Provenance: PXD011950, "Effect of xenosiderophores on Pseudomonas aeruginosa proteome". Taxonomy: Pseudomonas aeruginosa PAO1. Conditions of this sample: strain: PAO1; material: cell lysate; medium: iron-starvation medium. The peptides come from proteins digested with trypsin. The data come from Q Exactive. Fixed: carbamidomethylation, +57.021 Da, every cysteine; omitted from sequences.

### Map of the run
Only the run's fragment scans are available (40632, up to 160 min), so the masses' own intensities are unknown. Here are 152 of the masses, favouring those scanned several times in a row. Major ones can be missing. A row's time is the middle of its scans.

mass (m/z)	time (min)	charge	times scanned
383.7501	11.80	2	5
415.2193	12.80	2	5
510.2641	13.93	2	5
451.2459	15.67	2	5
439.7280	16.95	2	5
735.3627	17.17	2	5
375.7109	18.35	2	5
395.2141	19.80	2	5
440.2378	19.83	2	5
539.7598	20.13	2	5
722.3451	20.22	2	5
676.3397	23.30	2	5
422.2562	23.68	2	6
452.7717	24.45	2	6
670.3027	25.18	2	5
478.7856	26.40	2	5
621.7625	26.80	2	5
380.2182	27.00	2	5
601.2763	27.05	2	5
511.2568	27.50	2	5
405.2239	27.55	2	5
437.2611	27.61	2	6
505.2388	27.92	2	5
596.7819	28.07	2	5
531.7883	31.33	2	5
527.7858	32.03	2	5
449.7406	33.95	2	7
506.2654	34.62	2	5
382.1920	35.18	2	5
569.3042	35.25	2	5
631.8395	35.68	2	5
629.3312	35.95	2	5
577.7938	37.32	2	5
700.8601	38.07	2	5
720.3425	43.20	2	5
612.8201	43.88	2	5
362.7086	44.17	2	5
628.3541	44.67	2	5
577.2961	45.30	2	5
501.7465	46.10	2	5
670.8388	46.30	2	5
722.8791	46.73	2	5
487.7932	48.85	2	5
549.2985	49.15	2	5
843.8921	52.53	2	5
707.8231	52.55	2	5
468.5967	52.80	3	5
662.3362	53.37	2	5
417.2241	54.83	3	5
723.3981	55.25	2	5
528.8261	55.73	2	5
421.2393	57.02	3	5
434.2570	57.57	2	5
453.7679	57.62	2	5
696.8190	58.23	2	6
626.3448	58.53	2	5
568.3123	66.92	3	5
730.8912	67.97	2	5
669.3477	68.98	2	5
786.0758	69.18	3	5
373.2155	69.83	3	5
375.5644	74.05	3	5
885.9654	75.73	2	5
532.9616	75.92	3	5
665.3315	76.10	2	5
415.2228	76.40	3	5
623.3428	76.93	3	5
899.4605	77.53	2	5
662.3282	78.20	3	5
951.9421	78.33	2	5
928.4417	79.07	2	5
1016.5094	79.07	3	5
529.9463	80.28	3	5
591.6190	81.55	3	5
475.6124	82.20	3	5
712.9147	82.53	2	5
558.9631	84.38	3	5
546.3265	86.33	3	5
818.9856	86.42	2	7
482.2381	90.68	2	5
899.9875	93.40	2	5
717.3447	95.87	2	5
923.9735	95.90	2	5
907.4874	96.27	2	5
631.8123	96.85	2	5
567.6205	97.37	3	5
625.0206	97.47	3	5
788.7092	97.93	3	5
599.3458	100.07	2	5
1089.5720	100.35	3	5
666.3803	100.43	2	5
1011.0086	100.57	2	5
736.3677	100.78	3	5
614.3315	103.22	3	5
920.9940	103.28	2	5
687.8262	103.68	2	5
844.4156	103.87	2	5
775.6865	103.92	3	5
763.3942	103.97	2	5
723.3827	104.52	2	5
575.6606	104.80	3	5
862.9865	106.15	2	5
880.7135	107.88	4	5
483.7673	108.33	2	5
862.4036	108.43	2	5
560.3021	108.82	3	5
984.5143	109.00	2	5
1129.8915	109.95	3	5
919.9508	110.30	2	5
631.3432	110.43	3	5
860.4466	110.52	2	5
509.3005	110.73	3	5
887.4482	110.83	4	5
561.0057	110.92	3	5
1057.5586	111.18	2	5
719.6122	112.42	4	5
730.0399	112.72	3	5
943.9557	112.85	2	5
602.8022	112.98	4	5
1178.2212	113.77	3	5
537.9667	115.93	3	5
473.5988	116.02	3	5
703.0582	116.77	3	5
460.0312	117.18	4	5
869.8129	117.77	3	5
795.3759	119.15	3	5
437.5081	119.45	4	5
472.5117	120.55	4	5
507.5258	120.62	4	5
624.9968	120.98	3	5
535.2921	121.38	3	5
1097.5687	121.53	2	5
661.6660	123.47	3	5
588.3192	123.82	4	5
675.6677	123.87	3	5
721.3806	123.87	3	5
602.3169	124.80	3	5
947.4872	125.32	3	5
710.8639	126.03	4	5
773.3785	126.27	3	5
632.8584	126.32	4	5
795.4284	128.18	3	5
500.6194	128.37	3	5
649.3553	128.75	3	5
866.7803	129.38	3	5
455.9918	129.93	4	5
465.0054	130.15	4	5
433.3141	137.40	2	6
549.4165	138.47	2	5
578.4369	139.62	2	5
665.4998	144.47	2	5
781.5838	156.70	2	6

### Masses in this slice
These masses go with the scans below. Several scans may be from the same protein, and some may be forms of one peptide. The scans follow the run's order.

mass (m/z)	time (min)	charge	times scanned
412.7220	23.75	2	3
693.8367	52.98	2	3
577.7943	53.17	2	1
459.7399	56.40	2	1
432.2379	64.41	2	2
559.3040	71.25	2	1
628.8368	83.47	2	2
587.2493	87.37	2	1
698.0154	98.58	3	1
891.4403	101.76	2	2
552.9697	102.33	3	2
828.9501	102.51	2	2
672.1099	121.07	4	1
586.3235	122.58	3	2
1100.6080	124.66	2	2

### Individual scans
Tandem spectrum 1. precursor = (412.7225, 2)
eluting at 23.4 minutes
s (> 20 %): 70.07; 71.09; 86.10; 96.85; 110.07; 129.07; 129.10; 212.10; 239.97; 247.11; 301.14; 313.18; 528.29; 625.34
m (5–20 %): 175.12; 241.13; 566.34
Possible identities:
1) GAAPNPAAR [85%]
Protein: Probable ClpA/B protease ATP binding subunit (PA0459, Q9I659)
Ion assignments:
- 70.07: immonium P
- 129.07: b(2)
- 175.12: y(1)
- 313.18: y(6)(2+)
- 528.29: y(5)
- 625.34: y(6)

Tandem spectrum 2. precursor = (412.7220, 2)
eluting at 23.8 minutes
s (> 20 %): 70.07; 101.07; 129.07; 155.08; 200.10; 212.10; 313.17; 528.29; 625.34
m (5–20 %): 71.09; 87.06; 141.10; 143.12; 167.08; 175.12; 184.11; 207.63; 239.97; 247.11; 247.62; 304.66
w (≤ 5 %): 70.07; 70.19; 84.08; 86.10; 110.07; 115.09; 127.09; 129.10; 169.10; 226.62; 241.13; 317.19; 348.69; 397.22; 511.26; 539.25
Same precursor as scan 1 and at about the same time. Shared peaks include scan 1's b(2), y(1), y(5), y(6) and y(6)(2+).
Possible identities:
1) GAAPNPAAR [95%]
Protein: Probable ClpA/B protease ATP binding subunit (PA0459, Q9I659)
Ion assignments:
- 70.07: immonium P
- 87.06: immonium N
- 101.07: a(2)
- 129.07: b(2)
- 141.10: internal AP-CO
- 169.10: internal AP
- 175.12: y(1)
- 184.11: internal PN-CO
- 200.10: b(3)
- 207.63: y(4)(2+)
- 212.10: internal PN
- 304.66: y(6)-NH3(2+)
- 313.17: y(6)(2+)
- 317.19: y(3)
- 348.69: y(7)(2+)
- 397.22: y(4)-NH3
- 528.29: y(5)
- 625.34: y(6)

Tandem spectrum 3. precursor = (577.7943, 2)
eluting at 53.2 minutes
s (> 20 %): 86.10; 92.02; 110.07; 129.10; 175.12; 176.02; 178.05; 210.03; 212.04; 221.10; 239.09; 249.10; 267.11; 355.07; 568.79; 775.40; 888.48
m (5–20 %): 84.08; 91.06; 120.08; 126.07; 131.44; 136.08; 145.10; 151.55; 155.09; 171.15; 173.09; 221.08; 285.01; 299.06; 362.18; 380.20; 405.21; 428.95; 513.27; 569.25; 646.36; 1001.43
Possible identities:
1) EHLEQITER [99%]
Protein: Probable ClpA/B protease ATP binding subunit (PA0459, Q9I659)
Ion assignments:
- 86.10: immonium L/I
- 110.07: immonium H
- 175.12: y(1)
- 249.10: b(2)-H2O
- 267.11: b(2)
- 362.18: b(3)-H2O
- 380.20: b(3)
- 405.21: y(3)
- 513.27: y(8)(2+)
- 568.79: precursor-H2O(2+)
- 646.36: y(5)
- 775.40: y(6)
- 888.48: y(7)

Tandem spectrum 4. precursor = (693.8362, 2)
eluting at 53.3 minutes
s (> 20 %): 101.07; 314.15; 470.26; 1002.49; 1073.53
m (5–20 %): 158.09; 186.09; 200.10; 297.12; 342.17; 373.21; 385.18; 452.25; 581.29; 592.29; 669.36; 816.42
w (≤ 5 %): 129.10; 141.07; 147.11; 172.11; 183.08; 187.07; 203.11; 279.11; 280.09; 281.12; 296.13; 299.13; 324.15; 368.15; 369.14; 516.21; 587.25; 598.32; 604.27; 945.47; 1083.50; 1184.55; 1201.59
Possible identities:
1) NAQAGEFAQPPEK [99%]
Protein: Probable ClpA/B protease ATP binding subunit (PA0459, Q9I659)
Ion assignments:
- 101.07: immonium Q
- 129.10: y(1)-H2O
- 147.11: y(1)
- 158.09: a(2)
- 172.11: internal AQ-CO
- 186.09: b(2)
- 187.07: internal GE
- 200.10: internal AQ
- 296.13: b(3)-H2O
- 297.12: b(3)-NH3
- 314.15: b(3)
- 324.15: internal PPE
- 368.15: b(4)-NH3
- 373.21: y(3)
- 385.18: b(4)
- 452.25: y(4)-H2O
- 470.26: y(4)
- 581.29: y(5)-NH3
- 592.29: y(11)-H2O(2+)
- 598.32: y(5)
- 669.36: y(6)
- 816.42: y(7)
- 945.47: y(8)
- 1002.49: y(9)
- 1073.53: y(10)
- 1184.55: y(11)-NH3
- 1201.59: y(11)

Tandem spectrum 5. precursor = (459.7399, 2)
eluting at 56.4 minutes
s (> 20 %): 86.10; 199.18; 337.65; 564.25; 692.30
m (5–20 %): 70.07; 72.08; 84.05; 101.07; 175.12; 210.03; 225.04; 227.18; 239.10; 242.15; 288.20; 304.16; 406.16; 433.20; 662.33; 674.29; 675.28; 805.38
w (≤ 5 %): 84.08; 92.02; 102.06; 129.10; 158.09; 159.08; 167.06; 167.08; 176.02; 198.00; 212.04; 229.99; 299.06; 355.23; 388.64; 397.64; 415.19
Possible identities:
1) LLQMEER [99%]
Protein: Probable ClpA/B protease ATP binding subunit (PA0459, Q9I659)
Ion assignments:
- 84.05: immonium E-H2O
- 86.10: immonium L/I
- 101.07: immonium Q
- 102.06: immonium E
- 158.09: y(1)-NH3
- 175.12: y(1)
- 199.18: a(2)
- 227.18: b(2)
- 242.15: internal LQ
- 304.16: y(2)
- 337.65: y(5)-H2O(2+)
- 355.23: b(3)
- 415.19: y(3)-H2O
- 433.20: y(3)
- 564.25: y(4)
- 674.29: y(5)-H2O
- 675.28: y(5)-NH3
- 692.30: y(5)
- 805.38: y(6)

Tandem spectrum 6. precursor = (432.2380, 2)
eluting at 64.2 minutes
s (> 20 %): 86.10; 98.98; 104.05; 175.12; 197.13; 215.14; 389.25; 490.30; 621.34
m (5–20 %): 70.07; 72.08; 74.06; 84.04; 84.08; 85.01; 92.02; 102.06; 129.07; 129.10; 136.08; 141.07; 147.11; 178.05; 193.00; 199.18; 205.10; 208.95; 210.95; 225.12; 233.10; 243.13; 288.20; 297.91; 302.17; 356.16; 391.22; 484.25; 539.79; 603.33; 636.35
Possible identities:
1) ELMTTLR [99%]
Protein: Probable ClpA/B protease ATP binding subunit (PA0459, Q9I659)
Ion assignments:
- 74.06: immonium T
- 84.04: immonium E-H2O
- 86.10: immonium L/I
- 102.06: a(1)
- 104.05: immonium M
- 175.12: y(1)
- 205.10: internal MT-CO
- 215.14: a(2)
- 225.12: b(2)-H2O
- 233.10: internal MT
- 243.13: b(2)
- 288.20: y(2)
- 302.17: y(5)-H2O(2+)
- 356.16: b(3)-H2O
- 389.25: y(3)
- 490.30: y(4)
- 603.33: y(5)-H2O
- 621.34: y(5)

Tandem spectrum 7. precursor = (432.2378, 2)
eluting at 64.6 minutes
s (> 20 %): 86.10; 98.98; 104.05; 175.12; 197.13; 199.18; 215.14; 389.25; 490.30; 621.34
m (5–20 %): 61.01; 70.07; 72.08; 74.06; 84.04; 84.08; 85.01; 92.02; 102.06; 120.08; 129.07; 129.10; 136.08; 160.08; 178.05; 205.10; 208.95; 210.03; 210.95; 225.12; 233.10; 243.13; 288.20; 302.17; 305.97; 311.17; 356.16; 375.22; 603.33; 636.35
Same precursor as scan 6 and at about the same time. Recurring here: that scan's b(2), y(1), y(2), y(3), y(4) and y(5).
Possible identities:
1) ELMTTLR [99%]
Protein: Probable ClpA/B protease ATP binding subunit (PA0459, Q9I659)
Ion assignments:
- 74.06: immonium T
- 84.04: immonium E-H2O
- 86.10: immonium L/I
- 102.06: a(1)
- 104.05: immonium M
- 175.12: y(1)
- 205.10: internal MT-CO
- 215.14: a(2)
- 225.12: b(2)-H2O
- 233.10: internal MT
- 243.13: b(2)
- 288.20: y(2)
- 302.17: y(5)-H2O(2+)
- 311.17: y(5)(2+)
- 356.16: b(3)-H2O
- 389.25: y(3)
- 490.30: y(4)
- 603.33: y(5)-H2O
- 621.34: y(5)

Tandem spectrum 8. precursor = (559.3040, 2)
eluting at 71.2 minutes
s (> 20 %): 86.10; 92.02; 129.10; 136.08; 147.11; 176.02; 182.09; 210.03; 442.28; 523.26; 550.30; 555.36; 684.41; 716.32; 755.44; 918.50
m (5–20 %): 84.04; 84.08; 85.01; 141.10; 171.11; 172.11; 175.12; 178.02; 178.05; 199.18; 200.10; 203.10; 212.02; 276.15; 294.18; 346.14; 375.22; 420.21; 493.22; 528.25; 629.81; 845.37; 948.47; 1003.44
Possible identities:
1) QAYAELPVAR [99%]
Protein: Lipoprotein (PA1745, Q9I2Z2)
Ion assignments:
- 84.04: immonium E-H2O
- 86.10: immonium L/I
- 136.08: immonium Y
- 171.11: internal VA
- 172.11: a(2)
- 175.12: y(1)
- 182.09: b(2)-H2O
- 200.10: b(2)
- 346.14: b(3)-NH3
- 442.28: y(4)
- 550.30: precursor-H2O(2+)
- 555.36: y(5)
- 684.41: y(6)
- 755.44: y(7)
- 918.50: y(8)

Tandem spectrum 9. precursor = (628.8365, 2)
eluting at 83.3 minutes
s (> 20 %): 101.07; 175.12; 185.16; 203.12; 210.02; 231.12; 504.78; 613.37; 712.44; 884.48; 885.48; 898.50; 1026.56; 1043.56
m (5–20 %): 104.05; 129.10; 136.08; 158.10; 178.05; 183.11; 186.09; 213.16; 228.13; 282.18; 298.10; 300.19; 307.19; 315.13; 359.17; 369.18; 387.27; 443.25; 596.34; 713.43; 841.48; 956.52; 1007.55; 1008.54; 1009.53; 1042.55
Possible identities:
1) MVQGEVPEVLR [99%]
Protein: Probable ClpA/B protease ATP binding subunit (PA0459, Q9I659)
Ion assignments:
- 101.07: immonium Q
- 104.05: immonium M
- 175.12: y(1)
- 185.16: internal VL-CO
- 186.09: internal QG
- 203.12: a(2)
- 213.16: internal VL
- 228.13: internal VQ
- 231.12: b(2)
- 307.19: y(5)(2+)
- 315.13: internal QGE
- 359.17: b(3)
- 387.27: y(3)
- 504.78: y(9)-H2O(2+)
- 596.34: y(5)-NH3
- 613.37: y(5)
- 712.44: y(6)
- 841.48: y(7)
- 898.50: y(8)
- 1008.54: y(9)-H2O
- 1009.53: y(9)-NH3
- 1026.56: y(9)

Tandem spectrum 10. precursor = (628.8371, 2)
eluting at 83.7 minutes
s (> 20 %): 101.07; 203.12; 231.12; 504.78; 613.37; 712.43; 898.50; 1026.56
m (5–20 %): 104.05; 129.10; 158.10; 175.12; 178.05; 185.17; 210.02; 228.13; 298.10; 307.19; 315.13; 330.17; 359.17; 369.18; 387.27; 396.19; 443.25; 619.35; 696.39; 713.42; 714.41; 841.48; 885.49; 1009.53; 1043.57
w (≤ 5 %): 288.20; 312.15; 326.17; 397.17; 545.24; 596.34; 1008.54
Same precursor as scan 9 and at about the same time. Recurring here: that scan's y(1), y(3), y(5), y(5)(2+), y(6), y(7), y(8) and y(9).
Possible identities:
1) MVQGEVPEVLR [99%]
Protein: Probable ClpA/B protease ATP binding subunit (PA0459, Q9I659)
Ion assignments:
- 101.07: immonium Q
- 104.05: immonium M
- 175.12: y(1)
- 203.12: a(2)
- 228.13: internal VQ
- 231.12: b(2)
- 288.20: y(2)
- 307.19: y(5)(2+)
- 315.13: internal QGE
- 326.17: internal EVP
- 359.17: b(3)
- 387.27: y(3)
- 504.78: y(9)-H2O(2+)
- 545.24: b(5)
- 596.34: y(5)-NH3
- 613.37: y(5)
- 712.43: y(6)
- 841.48: y(7)
- 898.50: y(8)
- 1008.54: y(9)-H2O
- 1009.53: y(9)-NH3
- 1026.56: y(9)

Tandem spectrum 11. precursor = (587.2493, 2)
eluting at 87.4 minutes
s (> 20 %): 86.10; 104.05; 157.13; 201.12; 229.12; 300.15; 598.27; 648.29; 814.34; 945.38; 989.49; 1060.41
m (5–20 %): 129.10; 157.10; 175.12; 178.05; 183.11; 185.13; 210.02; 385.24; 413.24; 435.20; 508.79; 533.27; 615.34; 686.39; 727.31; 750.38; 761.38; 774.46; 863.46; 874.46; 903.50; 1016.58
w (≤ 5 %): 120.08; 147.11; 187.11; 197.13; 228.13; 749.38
Possible identities:
1) IDMSEYMER [99%]
Protein: Probable ClpA/B protease ATP binding subunit (PA0459, Q9I659)
Ion assignments:
- 86.10: immonium L/I
- 104.05: immonium M
- 175.12: y(1)
- 201.12: a(2)
- 229.12: b(2)
- 435.20: y(3)
- 598.27: y(4)
- 727.31: y(5)
- 814.34: y(6)
- 945.38: y(7)
- 1060.41: y(8)

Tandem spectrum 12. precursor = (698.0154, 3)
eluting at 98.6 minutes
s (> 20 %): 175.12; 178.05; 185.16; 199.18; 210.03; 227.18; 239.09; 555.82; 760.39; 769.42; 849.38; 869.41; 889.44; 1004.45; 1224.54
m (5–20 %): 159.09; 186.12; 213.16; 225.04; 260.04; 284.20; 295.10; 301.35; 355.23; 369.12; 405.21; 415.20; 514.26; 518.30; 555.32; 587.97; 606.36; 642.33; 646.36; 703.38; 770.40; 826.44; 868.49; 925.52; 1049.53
Possible identities:
1) LIGAPPGYVGYDEGGQLTER [99%]
Protein: Probable ClpA/B protease ATP binding subunit (PA0459, Q9I659)
Ion assignments:
- 175.12: y(1)
- 199.18: a(2)
- 227.18: b(2)
- 284.20: b(3)
- 355.23: b(4)
- 405.21: y(3)
- 415.20: internal PPGY
- 514.26: internal PPGYV
- 518.30: y(4)
- 606.36: b(7)
- 646.36: y(5)
- 703.38: y(6)
- 760.39: y(7)
- 769.42: b(8)
- 868.49: b(9)
- 869.41: y(16)(2+)
- 889.44: y(8)
- 925.52: b(10)
- 1004.45: y(9)
- 1224.54: y(11)

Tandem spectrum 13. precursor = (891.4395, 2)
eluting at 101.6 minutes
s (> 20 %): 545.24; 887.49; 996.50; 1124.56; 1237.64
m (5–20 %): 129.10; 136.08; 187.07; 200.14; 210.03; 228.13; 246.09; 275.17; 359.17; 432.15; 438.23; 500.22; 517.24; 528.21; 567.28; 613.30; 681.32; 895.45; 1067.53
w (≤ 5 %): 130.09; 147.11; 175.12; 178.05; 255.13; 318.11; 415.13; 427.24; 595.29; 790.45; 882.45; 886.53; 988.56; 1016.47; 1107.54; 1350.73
Possible identities:
1) GEMNLIGATTLNEYQK [99%]
Protein: Probable ClpA/B protease ATP binding subunit (PA0459, Q9I659)
Ion assignments:
- 129.10: y(1)-H2O
- 130.09: y(1)-NH3
- 136.08: immonium Y
- 147.11: y(1)
- 187.07: b(2)
- 200.14: internal NL-CO
- 228.13: internal NL
- 246.09: internal MN
- 275.17: y(2)
- 318.11: b(3)
- 359.17: internal MNL
- 415.13: b(4)-NH3
- 432.15: b(4)
- 438.23: y(3)
- 517.24: a(5)
- 528.21: b(5)-NH3
- 545.24: b(5)
- 567.28: y(4)
- 681.32: y(5)
- 895.45: y(7)
- 996.50: y(8)
- 1067.53: y(9)
- 1107.54: y(10)-NH3
- 1124.56: y(10)
- 1237.64: y(11)
- 1350.73: y(12)

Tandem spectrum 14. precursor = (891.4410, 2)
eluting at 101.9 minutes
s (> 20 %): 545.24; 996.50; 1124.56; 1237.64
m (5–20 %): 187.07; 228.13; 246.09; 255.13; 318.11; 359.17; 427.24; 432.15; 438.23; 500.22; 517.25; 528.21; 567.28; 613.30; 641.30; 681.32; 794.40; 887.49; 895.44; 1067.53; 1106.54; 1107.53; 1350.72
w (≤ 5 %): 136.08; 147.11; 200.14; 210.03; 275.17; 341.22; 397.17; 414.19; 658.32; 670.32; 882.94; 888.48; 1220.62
Same precursor as scan 13 and at about the same time. The peaks in common include scan 13's y(4), y(5), y(7), y(8), y(9), y(10), y(11) and y(12).
Possible identities:
1) GEMNLIGATTLNEYQK [99%]
Protein: Probable ClpA/B protease ATP binding subunit (PA0459, Q9I659)
Ion assignments:
- 136.08: immonium Y
- 147.11: y(1)
- 187.07: b(2)
- 200.14: internal NL-CO
- 228.13: internal NL
- 246.09: internal MN
- 275.17: y(2)
- 318.11: b(3)
- 341.22: internal NLI
- 359.17: internal MNL
- 432.15: b(4)
- 438.23: y(3)
- 517.25: a(5)
- 528.21: b(5)-NH3
- 545.24: b(5)
- 567.28: y(4)
- 641.30: b(6)-NH3
- 658.32: b(6)
- 681.32: y(5)
- 794.40: y(6)
- 895.44: y(7)
- 996.50: y(8)
- 1067.53: y(9)
- 1106.54: y(10)-H2O
- 1107.53: y(10)-NH3
- 1124.56: y(10)
- 1220.62: y(11)-NH3
- 1237.64: y(11)
- 1350.72: y(12)

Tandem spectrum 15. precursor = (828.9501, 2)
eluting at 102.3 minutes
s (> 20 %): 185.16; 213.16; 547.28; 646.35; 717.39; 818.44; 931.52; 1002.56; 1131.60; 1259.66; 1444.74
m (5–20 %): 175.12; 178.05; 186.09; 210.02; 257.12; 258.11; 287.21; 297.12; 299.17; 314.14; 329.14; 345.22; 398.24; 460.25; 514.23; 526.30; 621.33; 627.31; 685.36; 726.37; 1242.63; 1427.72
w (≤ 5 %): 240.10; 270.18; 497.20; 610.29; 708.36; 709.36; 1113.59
Possible identities:
1) VIGQQEAITAVSDAVR [99%]
Protein: Probable ClpA/B protease ATP binding subunit (PA0459, Q9I659)
Ion assignments:
- 175.12: y(1)
- 185.16: a(2)
- 186.09: internal GQ
- 213.16: b(2)
- 240.10: internal QE-H2O
- 257.12: internal QQ
- 258.11: internal QE
- 270.18: b(3)
- 299.17: internal IGQ
- 314.14: internal GQQ
- 329.14: internal QEA
- 345.22: y(3)
- 398.24: b(4)
- 460.25: y(4)
- 526.30: b(5)
- 547.28: y(5)
- 621.33: y(12)-H2O(2+)
- 646.35: y(6)
- 685.36: y(13)-H2O(2+)
- 709.36: b(7)-NH3
- 717.39: y(7)
- 726.37: b(7)
- 818.44: y(8)
- 931.52: y(9)
- 1002.56: y(10)
- 1113.59: y(11)-H2O
- 1131.60: y(11)
- 1242.63: y(12)-NH3
- 1259.66: y(12)
- 1427.72: y(14)-NH3
- 1444.74: y(14)

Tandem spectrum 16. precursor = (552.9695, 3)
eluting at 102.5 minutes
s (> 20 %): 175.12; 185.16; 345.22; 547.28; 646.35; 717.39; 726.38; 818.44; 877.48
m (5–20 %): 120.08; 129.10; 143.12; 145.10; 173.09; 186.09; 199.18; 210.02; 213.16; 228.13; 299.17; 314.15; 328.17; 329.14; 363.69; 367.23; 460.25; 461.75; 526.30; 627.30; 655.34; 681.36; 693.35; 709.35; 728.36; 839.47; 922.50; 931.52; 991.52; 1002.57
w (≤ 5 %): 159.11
Same neutral mass as scan 15, in a different charge state and at about the same time. The peaks in common include that scan's y(3), y(4), y(5), y(6), y(7), y(8), y(9) and y(10).
Possible identities:
1) VIGQQEAITAVSDAVR [99%]
Protein: Probable ClpA/B protease ATP binding subunit (PA0459, Q9I659)
Ion assignments:
- 145.10: internal TA-CO
- 173.09: internal TA
- 175.12: y(1)
- 185.16: a(2)
- 186.09: internal GQ
- 213.16: b(2)
- 299.17: internal IGQ
- 314.15: internal GQQ
- 329.14: internal QEA
- 345.22: y(3)
- 460.25: y(4)
- 526.30: b(5)
- 547.28: y(5)
- 646.35: y(6)
- 655.34: b(6)
- 709.35: b(7)-NH3
- 717.39: y(7)
- 726.38: b(7)
- 818.44: y(8)
- 839.47: b(8)
- 922.50: b(9)-H2O
- 931.52: y(9)
- 1002.57: y(10)

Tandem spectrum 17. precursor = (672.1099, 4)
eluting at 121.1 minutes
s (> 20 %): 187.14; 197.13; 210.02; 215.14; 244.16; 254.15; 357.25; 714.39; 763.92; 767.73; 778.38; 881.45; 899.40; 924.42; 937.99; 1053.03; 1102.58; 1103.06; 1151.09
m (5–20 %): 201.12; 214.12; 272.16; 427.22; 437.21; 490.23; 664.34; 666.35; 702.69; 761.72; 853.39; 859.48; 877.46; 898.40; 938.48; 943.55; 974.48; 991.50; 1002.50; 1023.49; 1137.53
Possible identities:
1) LTGIPVTELTAEEREKLLQMEER [90%]
Protein: Probable ClpA/B protease ATP binding subunit (PA0459, Q9I659)
Ion assignments:
- 187.14: a(2)
- 197.13: b(2)-H2O
- 201.12: internal VT
- 215.14: b(2)
- 244.16: a(3)
- 254.15: b(3)-H2O
- 272.16: b(3)
- 427.22: internal PVTE
- 666.35: y(10)(2+)
- 767.73: y(19)(3+)
- 881.45: y(14)(2+)
- 937.99: y(15)(2+)
- 1002.50: y(16)(2+)
- 1053.03: y(17)(2+)
- 1102.58: y(18)(2+)
- 1151.09: y(19)(2+)

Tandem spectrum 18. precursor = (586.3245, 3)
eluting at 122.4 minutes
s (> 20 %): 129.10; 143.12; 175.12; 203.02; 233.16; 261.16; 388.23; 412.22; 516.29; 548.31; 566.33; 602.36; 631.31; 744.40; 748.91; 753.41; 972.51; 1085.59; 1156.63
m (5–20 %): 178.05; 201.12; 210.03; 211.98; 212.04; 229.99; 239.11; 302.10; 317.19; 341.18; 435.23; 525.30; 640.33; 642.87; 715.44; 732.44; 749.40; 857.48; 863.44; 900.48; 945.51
Possible identities:
1) FLPDKAIDLIDQAAAR [70%]
2) FLPDKAIDLLDQAAAR [30%]
Protein: Probable ClpA/B protease ATP binding subunit (PA0459, Q9I659)
Ion assignments, assuming the first:
- 175.12: y(1)
- 233.16: a(2)
- 261.16: b(2)
- 317.19: y(3)
- 341.18: internal PDK
- 388.23: y(4)
- 412.22: internal PDKA
- 516.29: y(5)
- 525.30: internal PDKAI
- 631.31: y(6)
- 640.33: internal PDKAID
- 642.87: y(12)(2+)
- 744.40: y(7)
- 748.91: y(14)(2+)
- 857.48: y(8)
- 900.48: b(8)
- 972.51: y(9)
- 1085.59: y(10)
- 1156.63: y(11)

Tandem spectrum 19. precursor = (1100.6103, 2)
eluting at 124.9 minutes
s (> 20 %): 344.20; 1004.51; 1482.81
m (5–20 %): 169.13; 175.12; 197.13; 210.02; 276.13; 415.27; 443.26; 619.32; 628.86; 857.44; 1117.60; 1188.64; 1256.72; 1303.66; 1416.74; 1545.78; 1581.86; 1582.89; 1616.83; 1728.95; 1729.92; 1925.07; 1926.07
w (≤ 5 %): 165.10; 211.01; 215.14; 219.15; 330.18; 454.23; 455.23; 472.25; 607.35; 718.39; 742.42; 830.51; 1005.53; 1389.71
Possible identities:
1) FQPVFVPEPTVEQTISILR [90%]
Protein: Probable ClpA/B protease ATP binding subunit (PA0459, Q9I659)
Ion assignments:
- 169.13: internal PV-CO
- 175.12: y(1)
- 197.13: internal PV
- 215.14: internal TI
- 276.13: b(2)
- 344.20: internal PVF
- 443.26: internal PVFV
- 455.23: b(4)-NH3
- 472.25: b(4)
- 619.32: b(5)
- 628.86: y(11)(2+)
- 718.39: b(6)
- 830.51: y(7)
- 1256.72: y(11)
- 1482.81: y(13)
- 1728.95: y(15)
- 1925.07: y(17)
- 1926.07: y(17) M+1

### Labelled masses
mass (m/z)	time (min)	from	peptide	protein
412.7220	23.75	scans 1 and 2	GAAPNPAAR	Probable ClpA/B protease ATP binding subunit (Q9I659)
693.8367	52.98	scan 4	NAQAGEFAQPPEK	Probable ClpA/B protease ATP binding subunit (Q9I659)
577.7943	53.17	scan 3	EHLEQITER	Probable ClpA/B protease ATP binding subunit (Q9I659)
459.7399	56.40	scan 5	LLQMEER	Probable ClpA/B protease ATP binding subunit (Q9I659)
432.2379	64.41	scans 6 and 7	ELMTTLR	Probable ClpA/B protease ATP binding subunit (Q9I659)
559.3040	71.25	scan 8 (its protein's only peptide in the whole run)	QAYAELPVAR	Lipoprotein (Q9I2Z2) (rests on one peptide)
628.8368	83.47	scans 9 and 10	MVQGEVPEVLR	Probable ClpA/B protease ATP binding subunit (Q9I659)
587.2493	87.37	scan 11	IDMSEYMER	Probable ClpA/B protease ATP binding subunit (Q9I659)
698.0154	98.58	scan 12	LIGAPPGYVGYDEGGQLTER	Probable ClpA/B protease ATP binding subunit (Q9I659)
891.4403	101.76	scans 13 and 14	GEMNLIGATTLNEYQK	Probable ClpA/B protease ATP binding subunit (Q9I659)
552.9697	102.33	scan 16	VIGQQEAITAVSDAVR	Probable ClpA/B protease ATP binding subunit (Q9I659)
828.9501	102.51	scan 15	VIGQQEAITAVSDAVR	Probable ClpA/B protease ATP binding subunit (Q9I659)
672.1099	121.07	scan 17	LTGIPVTELTAEEREKLLQMEER	Probable ClpA/B protease ATP binding subunit (Q9I659)
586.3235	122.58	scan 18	FLPDKAIDLIDQAAAR (I or L uncertain)	Probable ClpA/B protease ATP binding subunit (Q9I659)
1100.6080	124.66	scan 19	FQPVFVPEPTVEQTISILR	Probable ClpA/B protease ATP binding subunit (Q9I659)

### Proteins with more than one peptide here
- Scans 1, 2, 3, 4, 5, 6, 7, 9, 10, 11, 12, 13, 14, 15, 16, 17, 18 and 19: 13 peptides of Probable ClpA/B protease ATP binding subunit (PA0459, Q9I659). These scans cover residues 224-234, 309-324, 336-354, 388-403, 453-461, 485-507, 512-527, 574-582, 588-607, 670-682, 686-692 and 805-813 of its 850 residues.